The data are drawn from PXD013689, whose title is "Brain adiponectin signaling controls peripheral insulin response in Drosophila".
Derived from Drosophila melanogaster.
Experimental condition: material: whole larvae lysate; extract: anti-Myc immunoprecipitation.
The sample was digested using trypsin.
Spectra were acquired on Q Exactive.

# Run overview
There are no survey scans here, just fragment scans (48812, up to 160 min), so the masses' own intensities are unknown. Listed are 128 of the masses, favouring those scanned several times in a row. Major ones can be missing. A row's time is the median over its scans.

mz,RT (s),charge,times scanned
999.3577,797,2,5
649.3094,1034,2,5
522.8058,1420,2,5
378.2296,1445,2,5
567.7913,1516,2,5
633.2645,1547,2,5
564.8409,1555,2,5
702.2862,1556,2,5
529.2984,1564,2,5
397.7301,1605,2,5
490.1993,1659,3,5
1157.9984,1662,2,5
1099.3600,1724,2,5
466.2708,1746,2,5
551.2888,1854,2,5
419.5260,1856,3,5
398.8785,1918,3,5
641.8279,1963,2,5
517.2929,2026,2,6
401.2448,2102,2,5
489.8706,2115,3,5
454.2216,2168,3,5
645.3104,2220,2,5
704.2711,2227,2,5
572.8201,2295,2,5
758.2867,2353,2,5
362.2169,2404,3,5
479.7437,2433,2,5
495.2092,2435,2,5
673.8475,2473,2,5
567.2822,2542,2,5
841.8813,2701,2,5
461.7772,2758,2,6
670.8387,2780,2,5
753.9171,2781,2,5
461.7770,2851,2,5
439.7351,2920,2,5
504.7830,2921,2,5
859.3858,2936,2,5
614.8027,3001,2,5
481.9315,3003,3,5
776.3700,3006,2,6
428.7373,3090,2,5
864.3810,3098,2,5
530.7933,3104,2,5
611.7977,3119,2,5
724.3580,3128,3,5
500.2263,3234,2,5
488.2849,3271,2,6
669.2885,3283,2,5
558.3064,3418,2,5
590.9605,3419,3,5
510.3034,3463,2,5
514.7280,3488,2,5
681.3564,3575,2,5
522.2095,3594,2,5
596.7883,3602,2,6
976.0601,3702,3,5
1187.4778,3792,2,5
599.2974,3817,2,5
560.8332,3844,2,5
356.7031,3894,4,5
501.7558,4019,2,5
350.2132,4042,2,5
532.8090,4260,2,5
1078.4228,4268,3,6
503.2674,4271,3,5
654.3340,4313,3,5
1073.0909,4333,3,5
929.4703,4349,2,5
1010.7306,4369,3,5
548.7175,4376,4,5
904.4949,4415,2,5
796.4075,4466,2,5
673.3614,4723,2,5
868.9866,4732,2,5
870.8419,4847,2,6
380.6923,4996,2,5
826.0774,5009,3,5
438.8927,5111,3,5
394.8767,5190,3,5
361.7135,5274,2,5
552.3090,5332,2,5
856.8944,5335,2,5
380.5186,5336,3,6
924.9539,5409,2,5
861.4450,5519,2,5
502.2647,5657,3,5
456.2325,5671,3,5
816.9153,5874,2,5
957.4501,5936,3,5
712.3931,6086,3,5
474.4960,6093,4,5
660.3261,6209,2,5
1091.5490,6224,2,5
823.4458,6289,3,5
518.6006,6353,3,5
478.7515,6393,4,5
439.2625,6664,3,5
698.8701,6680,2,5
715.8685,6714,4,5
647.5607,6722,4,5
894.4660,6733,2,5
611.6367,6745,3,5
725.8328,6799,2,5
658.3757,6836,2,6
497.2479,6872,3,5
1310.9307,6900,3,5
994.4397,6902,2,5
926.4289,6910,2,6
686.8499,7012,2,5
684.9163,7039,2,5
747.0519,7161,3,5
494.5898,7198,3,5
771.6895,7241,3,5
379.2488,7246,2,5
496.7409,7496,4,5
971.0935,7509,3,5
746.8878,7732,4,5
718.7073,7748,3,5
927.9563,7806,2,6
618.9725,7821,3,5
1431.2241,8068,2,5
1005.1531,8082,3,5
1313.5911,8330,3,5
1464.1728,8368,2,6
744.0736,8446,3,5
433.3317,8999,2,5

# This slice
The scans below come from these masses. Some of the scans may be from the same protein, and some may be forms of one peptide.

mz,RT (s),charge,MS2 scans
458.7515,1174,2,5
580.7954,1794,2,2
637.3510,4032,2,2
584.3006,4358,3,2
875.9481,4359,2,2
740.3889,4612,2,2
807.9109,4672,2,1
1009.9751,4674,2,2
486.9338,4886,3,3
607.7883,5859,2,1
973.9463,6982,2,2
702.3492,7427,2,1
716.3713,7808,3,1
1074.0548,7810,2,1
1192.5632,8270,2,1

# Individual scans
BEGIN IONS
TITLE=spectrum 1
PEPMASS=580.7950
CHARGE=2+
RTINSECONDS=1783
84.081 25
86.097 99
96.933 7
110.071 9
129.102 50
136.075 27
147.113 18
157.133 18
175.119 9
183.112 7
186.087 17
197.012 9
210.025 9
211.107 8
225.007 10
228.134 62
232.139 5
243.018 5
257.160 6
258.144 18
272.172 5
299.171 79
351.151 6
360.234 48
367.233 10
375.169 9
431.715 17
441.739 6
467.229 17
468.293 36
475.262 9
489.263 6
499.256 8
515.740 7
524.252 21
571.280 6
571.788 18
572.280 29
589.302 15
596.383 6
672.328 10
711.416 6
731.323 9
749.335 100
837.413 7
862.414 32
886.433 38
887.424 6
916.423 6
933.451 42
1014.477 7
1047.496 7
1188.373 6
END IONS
Labelled peaks:
749.335,y6
86.097,imm. L/I
299.171,b3
228.134,b2
129.102,y1-H2O
360.234,y3
933.451,y8
862.414,y7
572.280,b5
84.081,imm. K-NH3
524.252,y9²⁺
147.113,y1
571.788,p-H2O²⁺
186.087,int NA
431.715,y7²⁺
467.229,y8²⁺
589.302,y5
475.262,y4
375.169,y6²⁺
211.107,b2-NH3
1047.496,y9
1014.477,b9
515.740,y9-NH3²⁺
916.423,y8-NH3
Candidate: INAIC(cam)NN(deam)GRK, probability 0.99

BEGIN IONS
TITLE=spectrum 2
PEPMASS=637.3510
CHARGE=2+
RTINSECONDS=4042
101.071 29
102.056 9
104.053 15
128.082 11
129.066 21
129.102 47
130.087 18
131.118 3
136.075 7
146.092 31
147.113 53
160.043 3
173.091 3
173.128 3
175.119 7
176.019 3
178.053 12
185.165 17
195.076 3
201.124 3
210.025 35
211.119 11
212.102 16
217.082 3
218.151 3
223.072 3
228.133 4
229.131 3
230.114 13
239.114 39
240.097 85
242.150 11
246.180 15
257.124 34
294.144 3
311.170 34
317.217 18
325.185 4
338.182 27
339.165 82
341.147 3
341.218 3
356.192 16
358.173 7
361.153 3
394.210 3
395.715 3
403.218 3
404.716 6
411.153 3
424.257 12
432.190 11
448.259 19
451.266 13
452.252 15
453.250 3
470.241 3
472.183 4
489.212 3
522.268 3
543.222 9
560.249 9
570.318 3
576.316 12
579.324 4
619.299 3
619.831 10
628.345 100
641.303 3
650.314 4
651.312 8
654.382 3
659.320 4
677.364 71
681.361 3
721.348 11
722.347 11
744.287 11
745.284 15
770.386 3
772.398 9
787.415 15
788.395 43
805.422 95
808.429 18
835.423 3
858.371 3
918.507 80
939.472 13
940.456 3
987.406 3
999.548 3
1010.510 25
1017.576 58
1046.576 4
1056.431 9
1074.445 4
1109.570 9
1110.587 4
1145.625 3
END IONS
Labelled peaks:
628.345,p-H2O²⁺
805.422,y7
240.097,b2-NH3
339.165,b3-NH3
918.507,y8
677.364,y6
1017.576,y9
147.113,y1
129.102,y1-H2O
788.395,y7-NH3
239.114,b2-H2O
257.124,b2
101.071,a1
338.182,b3-H2O
1010.510,b9-H2O
448.259,y4
130.087,y1-NH3
317.217,y3
808.429,b7-H2O
356.192,b3
212.102,int QT-H2O
104.053,imm. M
452.252,b4-NH3
246.180,y2
787.415,y7-H2O
230.114,int QT
451.266,b4-H2O
939.472,b8-H2O
576.316,y5
432.190,int TQMA
242.150,int IQ
1109.570,b10-H2O
358.173,int QTQ
579.324,b5-H2O
228.133,int QV
361.153,int TQM
1145.625,y10
394.210,y7-H2O²⁺
403.218,y7²⁺
681.361,b6-NH3
229.131,a2
489.212,int QTQM
940.456,b8-NH3
341.218,int QVI
Candidate: QQVIQTQMAVK, probability 0.99

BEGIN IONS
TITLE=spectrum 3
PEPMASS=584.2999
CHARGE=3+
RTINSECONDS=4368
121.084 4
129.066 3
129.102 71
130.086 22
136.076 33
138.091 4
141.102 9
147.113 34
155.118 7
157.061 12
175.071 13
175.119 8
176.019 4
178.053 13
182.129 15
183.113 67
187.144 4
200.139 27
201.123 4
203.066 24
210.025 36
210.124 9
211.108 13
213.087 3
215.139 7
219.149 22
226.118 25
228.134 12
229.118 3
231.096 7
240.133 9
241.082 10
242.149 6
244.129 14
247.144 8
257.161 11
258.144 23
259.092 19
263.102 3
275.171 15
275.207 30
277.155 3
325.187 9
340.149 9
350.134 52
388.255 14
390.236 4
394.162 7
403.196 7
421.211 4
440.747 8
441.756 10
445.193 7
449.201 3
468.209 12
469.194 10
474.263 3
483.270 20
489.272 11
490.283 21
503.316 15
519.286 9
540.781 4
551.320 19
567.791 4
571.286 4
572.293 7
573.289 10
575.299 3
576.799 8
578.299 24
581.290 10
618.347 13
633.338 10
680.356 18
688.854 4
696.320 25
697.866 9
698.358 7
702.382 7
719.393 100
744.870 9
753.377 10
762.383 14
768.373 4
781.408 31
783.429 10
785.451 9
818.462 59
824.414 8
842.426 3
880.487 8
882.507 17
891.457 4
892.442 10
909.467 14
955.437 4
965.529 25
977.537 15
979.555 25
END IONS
Labelled peaks:
129.102,y1-H2O
147.113,y1
136.076,imm. Y
781.408,y6
200.139,a2
696.320,b6-H2O
578.299,p-H2O³⁺
258.144,y2-NH3
130.086,y1-NH3
551.320,y4
680.356,y5
275.171,y2
762.383,y12²⁺
909.467,y7
388.255,y3
211.108,b2-NH3
228.134,b2
468.209,b4-H2O
257.161,y2-H2O
469.194,b4-NH3
753.377,y12-H2O²⁺
892.442,y7-NH3
581.290,b5-H2O
633.338,y10²⁺
340.149,b3-NH3
697.866,y11²⁺
210.124,b2-H2O
519.286,y8²⁺
576.799,y9²⁺
824.414,b7-H2O
394.162,int TEY
138.091,y2²⁺
891.457,y7-H2O
688.854,y11-H2O²⁺
567.791,y9-H2O²⁺
842.426,b7
Candidate: QVEEIDKQTEYLQK, probability 0.99

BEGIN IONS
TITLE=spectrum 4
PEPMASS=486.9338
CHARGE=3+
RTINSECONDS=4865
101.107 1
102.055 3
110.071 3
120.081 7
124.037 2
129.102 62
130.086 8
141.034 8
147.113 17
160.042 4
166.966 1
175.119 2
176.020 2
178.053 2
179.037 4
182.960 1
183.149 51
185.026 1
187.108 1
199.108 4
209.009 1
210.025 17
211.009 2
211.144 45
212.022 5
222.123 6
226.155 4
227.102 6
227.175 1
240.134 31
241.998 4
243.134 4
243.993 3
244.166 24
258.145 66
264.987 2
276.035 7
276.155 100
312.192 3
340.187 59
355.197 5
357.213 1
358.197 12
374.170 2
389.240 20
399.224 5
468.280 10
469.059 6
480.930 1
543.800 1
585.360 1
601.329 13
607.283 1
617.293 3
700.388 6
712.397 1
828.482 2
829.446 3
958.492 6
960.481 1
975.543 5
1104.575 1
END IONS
Labelled peaks:
258.145,b2
129.102,y1-H2O
340.187,int IEP
240.134,b2-H2O
244.166,y2
147.113,y1
601.329,y10²⁺
468.280,y4-H2O
130.086,y1-NH3
120.081,imm. F
700.388,y6
355.197,b3
975.543,y8
226.155,y2-H2O
617.293,int PEFKD
102.055,a1
828.482,y7
374.170,int PEF
480.930,p-H2O³⁺
543.800,b9²⁺
585.360,y5
101.107,imm. K
187.108,y3²⁺
Candidate: EKPEFKDVIEPK, probability 0.99

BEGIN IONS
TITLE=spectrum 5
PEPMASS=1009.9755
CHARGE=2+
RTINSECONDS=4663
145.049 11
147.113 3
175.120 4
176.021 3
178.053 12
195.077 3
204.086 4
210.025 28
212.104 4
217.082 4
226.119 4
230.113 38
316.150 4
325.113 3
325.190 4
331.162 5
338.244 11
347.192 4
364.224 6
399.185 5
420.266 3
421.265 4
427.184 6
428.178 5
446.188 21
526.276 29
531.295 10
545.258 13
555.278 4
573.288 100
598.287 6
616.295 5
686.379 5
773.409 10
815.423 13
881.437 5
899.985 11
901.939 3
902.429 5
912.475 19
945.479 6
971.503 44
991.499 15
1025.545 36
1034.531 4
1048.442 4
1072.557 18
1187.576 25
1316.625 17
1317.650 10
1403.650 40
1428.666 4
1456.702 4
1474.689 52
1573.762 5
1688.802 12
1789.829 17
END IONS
Labelled peaks:
573.288,y5
1474.689,y14
971.503,y9
1403.650,y13
230.113,b2
1187.576,y11
446.188,b4
1072.557,y10
1789.829,y17
1316.625,y12
545.258,b5
1688.802,y16
773.409,y7
598.287,b6-H2O
427.184,int PEAE
428.178,b4-H2O
1573.762,y15
616.295,b6
331.162,b3
686.379,y6
217.082,int TD
1428.666,b14-H2O
1048.442,b10
212.104,b2-H2O
316.150,int TDV
347.192,y3
555.278,y5-H2O
147.113,y1
Candidate: TQTDVASEDTPTSLPEAEK, probability 0.99

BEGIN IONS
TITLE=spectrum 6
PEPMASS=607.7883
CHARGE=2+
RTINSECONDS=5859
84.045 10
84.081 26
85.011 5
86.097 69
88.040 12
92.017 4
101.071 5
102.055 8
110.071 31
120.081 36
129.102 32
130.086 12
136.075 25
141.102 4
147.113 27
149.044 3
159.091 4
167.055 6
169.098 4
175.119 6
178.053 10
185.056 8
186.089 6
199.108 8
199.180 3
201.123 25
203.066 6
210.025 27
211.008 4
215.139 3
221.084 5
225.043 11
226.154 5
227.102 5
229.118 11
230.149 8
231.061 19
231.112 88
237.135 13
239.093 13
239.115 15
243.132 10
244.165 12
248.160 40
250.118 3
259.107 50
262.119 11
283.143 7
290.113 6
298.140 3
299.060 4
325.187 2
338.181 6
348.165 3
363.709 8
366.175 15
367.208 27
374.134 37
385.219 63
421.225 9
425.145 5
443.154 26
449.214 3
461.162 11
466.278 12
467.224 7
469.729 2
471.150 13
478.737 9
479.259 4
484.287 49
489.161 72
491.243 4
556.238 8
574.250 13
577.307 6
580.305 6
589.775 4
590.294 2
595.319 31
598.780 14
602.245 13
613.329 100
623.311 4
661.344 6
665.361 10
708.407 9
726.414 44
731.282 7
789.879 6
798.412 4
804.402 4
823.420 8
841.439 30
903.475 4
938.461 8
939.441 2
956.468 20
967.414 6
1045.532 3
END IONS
Labelled peaks:
613.329,y5
231.112,a2
489.161,b4
86.097,imm. L/I
385.219,y3
259.107,b2
484.287,y4
726.414,y6
248.160,y2
374.134,b3
120.081,imm. F
129.102,y1-H2O
110.071,imm. H
595.319,y5-H2O
841.439,y7
367.208,y3-H2O
147.113,y1
84.081,imm. K-NH3
201.123,int DL-CO
956.468,y8
231.061,int DD
239.115,int HT
366.175,int EVH
598.780,p-H2O²⁺
602.245,b5
237.135,int VH
574.250,a5
471.150,b4-H2O
130.086,y1-NH3
88.040,imm. D
466.278,y4-H2O
229.118,int DL
84.045,a1
243.132,int LE
421.225,y7²⁺
478.737,y8²⁺
708.407,y6-H2O
102.055,imm. E
230.149,y2-H2O
938.461,y8-H2O
363.709,y6²⁺
731.282,b6
467.224,int EVHT
338.181,int VHT
967.414,b8
203.066,int DD-CO
101.071,imm. Q
479.259,int LEVH
215.139,int LE-CO
348.165,int EVH-H2O
469.729,y8-H2O²⁺
939.441,y8-NH3
Candidate: (pyro)-QFDDLEVHTK, probability 0.99

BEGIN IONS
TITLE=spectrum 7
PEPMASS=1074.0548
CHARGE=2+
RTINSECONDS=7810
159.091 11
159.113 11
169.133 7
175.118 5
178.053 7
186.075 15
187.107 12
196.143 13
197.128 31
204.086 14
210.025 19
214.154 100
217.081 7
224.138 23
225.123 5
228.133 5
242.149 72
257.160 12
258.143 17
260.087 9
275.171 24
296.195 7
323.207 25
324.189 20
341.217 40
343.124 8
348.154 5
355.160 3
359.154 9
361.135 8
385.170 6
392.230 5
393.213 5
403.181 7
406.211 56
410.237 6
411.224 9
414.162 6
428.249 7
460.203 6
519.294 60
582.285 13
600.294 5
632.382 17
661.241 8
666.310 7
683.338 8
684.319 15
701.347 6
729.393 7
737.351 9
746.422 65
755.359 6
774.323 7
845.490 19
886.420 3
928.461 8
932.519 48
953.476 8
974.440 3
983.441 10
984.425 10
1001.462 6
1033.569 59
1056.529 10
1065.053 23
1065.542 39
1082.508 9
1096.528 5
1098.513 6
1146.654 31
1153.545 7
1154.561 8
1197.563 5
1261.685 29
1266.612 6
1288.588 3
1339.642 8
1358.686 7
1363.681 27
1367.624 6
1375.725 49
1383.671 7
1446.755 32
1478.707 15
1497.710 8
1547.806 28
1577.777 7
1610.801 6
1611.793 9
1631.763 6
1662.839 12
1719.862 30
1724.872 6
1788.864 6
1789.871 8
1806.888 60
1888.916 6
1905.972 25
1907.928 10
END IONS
Labelled peaks:
214.154,a2
242.149,b2
746.422,y6
1806.888,y17
519.294,y4
1033.569,y9
406.211,y3
1375.725,y12
932.519,y8
341.217,b3
1065.542,p-NH3²⁺
1446.755,y13
1146.654,y10
1719.862,y16
1261.685,y11
1547.806,y14
1905.972,y18
323.207,b3-H2O
275.171,y2
1065.053,p-H2O²⁺
224.138,b2-H2O
324.189,b3-NH3
845.490,y7
632.382,y5
258.143,y2-NH3
684.319,b7-NH3
582.285,b6-H2O
1662.839,y15
257.160,y2-H2O
187.107,int VS
159.113,int VS-CO
984.425,b10-NH3
983.441,b10-H2O
359.154,int VSGD
411.224,b4-NH3
1611.793,b16-NH3
260.087,int SGD
683.338,b7-H2O
1497.710,b15-H2O
953.476,y18²⁺
1789.871,y17-NH3
361.135,int SGDT
217.081,int DT
729.393,y6-NH3
428.249,b4
1358.686,y12-NH3
1383.671,b14-H2O
1001.462,b10
1610.801,b16-H2O
1788.864,y17-H2O
1724.872,b17-NH3
1888.916,y18-NH3
410.237,b4-H2O
701.347,b7
755.359,b8-NH3
600.294,b6
1096.528,b11-H2O
1197.563,b12-H2O
228.133,int NI
225.123,b2-NH3
886.420,b9
Candidate: QIVSGDTANDLTSVNILMQK, probability 0.99

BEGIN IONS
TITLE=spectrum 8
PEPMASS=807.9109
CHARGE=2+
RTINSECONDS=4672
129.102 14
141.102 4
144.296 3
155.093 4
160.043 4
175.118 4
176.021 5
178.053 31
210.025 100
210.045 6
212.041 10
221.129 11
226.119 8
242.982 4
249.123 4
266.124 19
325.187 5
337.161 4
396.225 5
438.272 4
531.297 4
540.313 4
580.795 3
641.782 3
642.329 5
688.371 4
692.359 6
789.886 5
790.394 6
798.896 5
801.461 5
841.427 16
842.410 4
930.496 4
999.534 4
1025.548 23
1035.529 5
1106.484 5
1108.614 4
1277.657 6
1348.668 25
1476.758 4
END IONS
Labelled peaks:
1348.668,y12
266.124,b2
1277.657,y11
801.461,y7
798.896,p-NH3²⁺
688.371,y6
1476.758,y13
337.161,b3
930.496,y8
175.118,y1
Candidate: HQAFEAEIAANKER via the M+1 peak, probability 0.99

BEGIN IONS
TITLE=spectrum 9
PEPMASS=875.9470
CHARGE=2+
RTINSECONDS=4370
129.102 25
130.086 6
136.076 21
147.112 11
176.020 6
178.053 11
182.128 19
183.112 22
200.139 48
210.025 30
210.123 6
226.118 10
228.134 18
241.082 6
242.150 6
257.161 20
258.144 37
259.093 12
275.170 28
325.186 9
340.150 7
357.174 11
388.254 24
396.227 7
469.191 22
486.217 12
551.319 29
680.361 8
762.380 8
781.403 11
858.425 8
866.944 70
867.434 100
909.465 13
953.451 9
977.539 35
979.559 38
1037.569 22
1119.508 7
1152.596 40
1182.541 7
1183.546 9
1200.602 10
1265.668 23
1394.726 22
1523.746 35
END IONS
Same neutral mass as scan 3, in a different charge state and at about the same time. Shared peaks include that scan's y1, y2, y3, y4, y5, y6, y7 and y12²⁺.
Labelled peaks:
867.434,p-NH3²⁺
866.944,p-H2O²⁺
200.139,a2
1152.596,y9
258.144,y2-NH3
1523.746,y12
551.319,y4
275.170,y2
129.102,y1-H2O
388.254,y3
1265.668,y10
1037.569,y8
469.191,b4-NH3
1394.726,y11
136.076,imm. Y
257.161,y2-H2O
228.134,b2
909.465,y7
259.093,int EE
486.217,b4
147.112,y1
781.403,y6
357.174,b3
953.451,b8-NH3
1183.546,b10-NH3
762.380,y12²⁺
680.361,y5
340.150,b3-NH3
130.086,y1-NH3
210.123,b2-H2O
241.082,int EE-H2O
242.150,int LQ
Candidate: QVEEIDKQTEYLQK, probability 0.99

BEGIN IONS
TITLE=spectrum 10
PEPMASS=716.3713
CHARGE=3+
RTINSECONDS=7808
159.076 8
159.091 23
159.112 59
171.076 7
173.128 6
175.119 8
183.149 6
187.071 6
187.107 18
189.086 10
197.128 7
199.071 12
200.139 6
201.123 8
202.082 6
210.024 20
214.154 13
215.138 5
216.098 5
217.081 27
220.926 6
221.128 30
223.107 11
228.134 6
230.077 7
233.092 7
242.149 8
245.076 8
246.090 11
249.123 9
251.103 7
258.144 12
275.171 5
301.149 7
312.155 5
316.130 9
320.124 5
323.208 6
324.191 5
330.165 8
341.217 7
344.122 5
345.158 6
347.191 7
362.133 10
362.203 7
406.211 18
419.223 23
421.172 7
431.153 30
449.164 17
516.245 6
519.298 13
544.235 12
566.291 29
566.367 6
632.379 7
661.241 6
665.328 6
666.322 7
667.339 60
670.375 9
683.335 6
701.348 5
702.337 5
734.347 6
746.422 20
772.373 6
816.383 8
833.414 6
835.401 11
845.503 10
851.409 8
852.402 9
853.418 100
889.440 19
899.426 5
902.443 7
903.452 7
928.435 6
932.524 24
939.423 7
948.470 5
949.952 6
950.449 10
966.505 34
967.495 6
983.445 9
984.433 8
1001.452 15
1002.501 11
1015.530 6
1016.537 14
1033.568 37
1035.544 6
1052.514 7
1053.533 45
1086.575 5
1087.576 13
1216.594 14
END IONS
Same neutral mass as scan 7, at another charge and at about the same time. Shared peaks include that scan's b10, y2, y3, y4, y5, y6, y8 and y9.
Labelled peaks:
1033.568,y9
932.524,y8
746.422,y6
406.211,y3
1001.452,b10
1016.537,y9-NH3
214.154,a2
519.298,y4
258.144,y2-NH3
983.445,b10-H2O
984.433,b10-NH3
242.149,b2
341.217,b3
632.379,y5
323.208,b3-H2O
683.335,b7-H2O
275.171,y2
701.348,b7
324.191,b3-NH3
Candidate: QIVSGDTANDLTSVNILMQK, probability 0.99

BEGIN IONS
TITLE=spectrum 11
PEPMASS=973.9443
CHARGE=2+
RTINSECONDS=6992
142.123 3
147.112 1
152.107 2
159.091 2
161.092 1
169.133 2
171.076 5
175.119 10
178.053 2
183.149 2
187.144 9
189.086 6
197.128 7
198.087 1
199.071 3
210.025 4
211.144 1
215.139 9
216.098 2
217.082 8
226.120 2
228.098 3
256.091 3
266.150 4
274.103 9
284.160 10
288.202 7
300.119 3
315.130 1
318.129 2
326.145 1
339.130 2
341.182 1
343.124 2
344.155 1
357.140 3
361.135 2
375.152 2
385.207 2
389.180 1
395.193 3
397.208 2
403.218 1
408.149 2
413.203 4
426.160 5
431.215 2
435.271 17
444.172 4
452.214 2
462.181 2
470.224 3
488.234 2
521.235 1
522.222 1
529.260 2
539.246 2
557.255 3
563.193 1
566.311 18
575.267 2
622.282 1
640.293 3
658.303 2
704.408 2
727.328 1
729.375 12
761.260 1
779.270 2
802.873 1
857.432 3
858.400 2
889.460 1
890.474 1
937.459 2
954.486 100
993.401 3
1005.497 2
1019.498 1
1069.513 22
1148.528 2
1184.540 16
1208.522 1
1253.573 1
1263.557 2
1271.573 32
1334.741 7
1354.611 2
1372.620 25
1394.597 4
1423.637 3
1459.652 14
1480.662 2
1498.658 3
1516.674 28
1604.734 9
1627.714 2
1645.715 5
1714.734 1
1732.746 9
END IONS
Labelled peaks:
954.486,y7
1271.573,y10
1516.674,y13
1372.620,y11
1069.513,y8
566.311,y4
435.271,y3
1184.540,y9
1459.652,y12
729.375,y5
284.160,b3-H2O
175.119,y1
274.103,int SEG
187.144,a2
1732.746,y15
215.139,b2
217.082,int SE
288.202,y2
197.128,b2-H2O
189.086,int TS
1645.715,y14
171.076,int TS-H2O
413.203,b4-H2O
256.091,int SEG-H2O
857.432,y6
557.255,b6-H2O
300.119,int TSE-H2O
199.071,int SE-H2O
1498.658,y13-H2O
470.224,b5-H2O
993.401,b10
431.215,b4
658.303,b7-H2O
375.152,int TSEG
226.120,int PQ
488.234,b5
1627.714,y14-H2O
361.135,int SEGS
937.459,y7-NH3
1354.611,y11-H2O
575.267,b6
318.129,int TSE
1714.734,y15-H2O
403.218,a4
389.180,int PQY
161.092,int TS-CO
Candidate: LTSEGSTSDDPQYMFLR, probability 0.99

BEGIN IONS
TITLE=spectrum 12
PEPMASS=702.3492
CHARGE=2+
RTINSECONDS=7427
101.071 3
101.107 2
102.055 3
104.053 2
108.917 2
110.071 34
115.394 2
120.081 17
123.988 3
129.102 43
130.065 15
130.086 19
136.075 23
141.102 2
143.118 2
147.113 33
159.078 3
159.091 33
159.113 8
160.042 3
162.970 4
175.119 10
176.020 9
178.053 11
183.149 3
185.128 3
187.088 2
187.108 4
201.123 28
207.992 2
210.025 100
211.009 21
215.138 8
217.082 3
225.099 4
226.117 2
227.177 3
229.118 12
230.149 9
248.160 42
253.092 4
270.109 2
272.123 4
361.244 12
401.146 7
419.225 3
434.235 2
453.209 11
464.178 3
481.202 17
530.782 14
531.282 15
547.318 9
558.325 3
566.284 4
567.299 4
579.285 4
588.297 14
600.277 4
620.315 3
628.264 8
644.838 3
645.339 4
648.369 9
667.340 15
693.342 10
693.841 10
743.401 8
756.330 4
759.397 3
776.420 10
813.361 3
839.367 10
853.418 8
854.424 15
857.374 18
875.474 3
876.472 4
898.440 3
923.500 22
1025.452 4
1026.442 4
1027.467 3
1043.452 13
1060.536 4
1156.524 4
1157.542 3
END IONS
Labelled peaks:
129.102,y1-H2O
248.160,y2
110.071,imm. H
147.113,y1
159.091,imm. W
201.123,a2
923.500,y7
130.086,y1-NH3
857.374,b7
481.202,b4
120.081,imm. F
531.282,y8²⁺ M+1
530.782,y8²⁺
588.297,y9²⁺
1043.452,b8
229.118,b2
361.244,y3
453.209,a4
776.420,y6
839.367,b7-H2O
693.841,p-NH3²⁺
693.342,p-H2O²⁺
547.318,y4
648.369,y5
230.149,y2-H2O
628.264,b5
215.138,int LT
253.092,int DH
600.277,a5
756.330,b6
1025.452,b8-H2O
1156.524,b9
1026.442,b8-NH3
225.099,int DH-CO
579.285,y9-H2O²⁺
759.397,y6-NH3
101.071,imm. Q
644.838,y10²⁺
101.107,imm. K
Candidate: DLDHFQTWLTK, probability 0.99

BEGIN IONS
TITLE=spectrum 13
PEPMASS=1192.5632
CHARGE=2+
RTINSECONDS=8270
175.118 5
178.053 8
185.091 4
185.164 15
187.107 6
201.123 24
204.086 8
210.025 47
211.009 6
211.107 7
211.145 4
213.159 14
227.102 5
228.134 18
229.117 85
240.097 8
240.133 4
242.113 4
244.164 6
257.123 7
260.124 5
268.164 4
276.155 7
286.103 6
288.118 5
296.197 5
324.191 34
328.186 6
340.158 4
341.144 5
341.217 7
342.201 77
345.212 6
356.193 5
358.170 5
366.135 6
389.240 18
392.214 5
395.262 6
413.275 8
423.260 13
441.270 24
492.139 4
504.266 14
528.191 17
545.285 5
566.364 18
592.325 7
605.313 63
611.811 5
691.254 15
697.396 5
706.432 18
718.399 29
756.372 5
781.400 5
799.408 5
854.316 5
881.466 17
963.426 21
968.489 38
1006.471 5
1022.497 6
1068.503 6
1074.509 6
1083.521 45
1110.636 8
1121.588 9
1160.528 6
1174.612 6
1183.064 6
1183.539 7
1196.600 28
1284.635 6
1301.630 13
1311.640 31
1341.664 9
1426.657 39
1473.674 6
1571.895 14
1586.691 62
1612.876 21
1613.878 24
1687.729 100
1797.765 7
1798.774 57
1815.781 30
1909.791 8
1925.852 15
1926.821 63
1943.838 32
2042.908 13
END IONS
Labelled peaks:
1687.729,y14
229.117,b2
342.201,b3
605.313,y5
1926.821,y16-NH3
1586.691,y13
1798.774,y15-NH3
1083.521,y9
1426.657,y12
968.489,y8
324.191,b3-H2O
1943.838,y16
1311.640,y11
1815.781,y15
718.399,y6
1196.600,y10
201.123,a2
441.270,b4
963.426,y16-H2O²⁺
228.134,int VQ
389.240,y3
881.466,y7
185.164,int VL-CO
1925.852,y16-H2O
213.159,int VL
504.266,y4
2042.908,y17
423.260,b4-H2O
413.275,a4
1797.765,y15-H2O
341.217,int LVQ
211.107,b2-H2O
257.123,int QQ
276.155,y2
1183.539,p-H2O²⁺
356.193,int VQQ
697.396,b6
358.170,int QQT
781.400,b7-NH3
340.158,int QQT-H2O
492.139,int TC(cam)DD
Candidate: EVLVQQTC(cam)DDIDSYITDLEK, probability 0.99

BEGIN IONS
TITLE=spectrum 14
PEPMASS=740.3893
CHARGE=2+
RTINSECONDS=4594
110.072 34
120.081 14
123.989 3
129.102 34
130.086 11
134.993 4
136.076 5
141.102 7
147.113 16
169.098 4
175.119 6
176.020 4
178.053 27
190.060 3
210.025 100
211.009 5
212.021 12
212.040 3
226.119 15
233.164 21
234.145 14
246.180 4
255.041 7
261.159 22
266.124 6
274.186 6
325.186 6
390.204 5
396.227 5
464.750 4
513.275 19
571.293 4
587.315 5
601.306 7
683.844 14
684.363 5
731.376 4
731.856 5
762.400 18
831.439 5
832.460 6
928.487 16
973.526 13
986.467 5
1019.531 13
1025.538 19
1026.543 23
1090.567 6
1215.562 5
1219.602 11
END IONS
Labelled peaks:
129.102,y1-H2O
261.159,b2
233.164,a2
762.400,y7
147.113,y1
683.844,y12²⁺
120.081,imm. F
234.145,y2
1019.531,y9
130.086,y1-NH3
1219.602,y11
601.306,y11-H2O²⁺
1090.567,y10
390.204,b3
731.376,p-H2O²⁺
Candidate: LFEAEKSAQELSK, probability 0.99

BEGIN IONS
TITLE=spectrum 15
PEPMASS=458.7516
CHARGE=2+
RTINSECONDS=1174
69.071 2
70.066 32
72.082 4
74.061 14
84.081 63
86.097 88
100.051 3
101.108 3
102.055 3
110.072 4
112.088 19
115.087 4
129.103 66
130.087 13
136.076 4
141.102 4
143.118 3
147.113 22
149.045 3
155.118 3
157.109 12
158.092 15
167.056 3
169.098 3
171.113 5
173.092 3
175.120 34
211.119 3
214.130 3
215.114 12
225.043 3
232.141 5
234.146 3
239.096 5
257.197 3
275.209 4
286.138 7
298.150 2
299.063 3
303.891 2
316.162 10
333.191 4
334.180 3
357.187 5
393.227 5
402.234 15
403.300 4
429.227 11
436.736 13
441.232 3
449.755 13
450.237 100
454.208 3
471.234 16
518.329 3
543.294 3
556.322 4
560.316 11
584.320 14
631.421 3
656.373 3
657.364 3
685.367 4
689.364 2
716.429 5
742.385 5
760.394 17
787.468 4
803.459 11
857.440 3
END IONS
Labelled peaks:
450.237,p-NH3²⁺
86.097,imm. L/I
175.120,y1
112.088,imm. R-NH3
760.394,y7
471.234,b4
158.092,y1-NH3
584.320,b5
74.061,imm. T
157.109,y1-H2O
215.114,y2-NH3
560.316,y5
316.162,y3-NH3
742.385,b7
232.141,y2
357.187,b3
556.322,a5
333.191,y3
685.367,b6
214.130,y2-H2O
102.055,imm. E
334.180,b6-H2O²⁺
543.294,y5-NH3
454.208,b4-NH3
211.119,b2-NH3
689.364,y6
Candidate: RAENITGR, probability 0.99

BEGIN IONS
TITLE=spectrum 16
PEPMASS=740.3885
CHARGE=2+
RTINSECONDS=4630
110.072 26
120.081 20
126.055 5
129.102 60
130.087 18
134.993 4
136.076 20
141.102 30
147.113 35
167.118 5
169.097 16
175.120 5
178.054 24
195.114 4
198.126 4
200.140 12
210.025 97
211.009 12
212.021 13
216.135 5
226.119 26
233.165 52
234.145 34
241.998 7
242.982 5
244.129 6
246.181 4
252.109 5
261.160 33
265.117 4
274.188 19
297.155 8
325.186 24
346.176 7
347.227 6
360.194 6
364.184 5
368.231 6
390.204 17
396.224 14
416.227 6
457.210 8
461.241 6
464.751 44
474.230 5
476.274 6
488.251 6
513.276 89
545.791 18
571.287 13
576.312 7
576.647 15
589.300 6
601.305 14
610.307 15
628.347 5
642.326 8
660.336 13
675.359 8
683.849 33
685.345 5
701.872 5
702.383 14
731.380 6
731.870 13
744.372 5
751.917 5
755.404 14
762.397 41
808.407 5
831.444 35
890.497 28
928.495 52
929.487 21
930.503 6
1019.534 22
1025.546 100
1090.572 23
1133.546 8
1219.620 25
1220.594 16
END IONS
The same precursor as scan 14. Shared peaks include scan 14's b3, y1, y2, y7, y9, y10, y11 and y12²⁺.
Labelled peaks:
129.102,y1-H2O
233.165,a2
762.397,y7
147.113,y1
234.145,y2
261.160,b2
683.849,y12²⁺
890.497,y8
1219.620,y11
1090.572,y10
1019.534,y9
120.081,imm. F
130.087,y1-NH3
545.791,y10²⁺
390.204,b3
610.307,y11²⁺
601.305,y11-H2O²⁺
731.870,p-NH3²⁺
675.359,y6
1133.546,b10
347.227,y3
731.380,p-H2O²⁺
461.241,b4
476.274,y4
216.135,y2-H2O
Candidate: LFEAEKSAQELSK, probability 0.99

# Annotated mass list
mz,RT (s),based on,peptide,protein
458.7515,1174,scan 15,RAENITGR,beta-Spec
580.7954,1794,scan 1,INAIC(cam)NN(deam)GRK,beta-Spec
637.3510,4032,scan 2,QQVIQTQMAVK,beta-Spec
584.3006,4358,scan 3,QVEEIDKQTEYLQK,beta-Spec
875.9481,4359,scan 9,QVEEIDKQTEYLQK,beta-Spec
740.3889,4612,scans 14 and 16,LFEAEKSAQELSK,beta-Spec
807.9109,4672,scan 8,HQAFEAEIAANKER via the M+1 peak,beta-Spec
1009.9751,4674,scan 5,TQTDVASEDTPTSLPEAEK,beta-Spec
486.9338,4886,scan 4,EKPEFKDVIEPK,beta-Spec
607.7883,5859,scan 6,(pyro)-QFDDLEVHTK,beta-Spec
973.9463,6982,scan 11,LTSEGSTSDDPQYMFLR,beta-Spec
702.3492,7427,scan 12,DLDHFQTWLTK,beta-Spec
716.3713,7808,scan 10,QIVSGDTANDLTSVNILMQK,beta-Spec
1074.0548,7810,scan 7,QIVSGDTANDLTSVNILMQK,beta-Spec
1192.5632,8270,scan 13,EVLVQQTC(cam)DDIDSYITDLEK,beta-Spec

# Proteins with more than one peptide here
- Scans 1, 2, 3, 4, 5, 6, 7, 8, 9, 10, 11, 12, 13, 14, 15 and 16: 13 peptides of Spectrin beta chain (beta-Spec, Q00963). These scans cover residues 1067-1096, 1125-1141, 1249-1256, 1316-1354, 1361-1370, 1382-1432, 1435-1448 and 1543-1552 of its 2291 residues.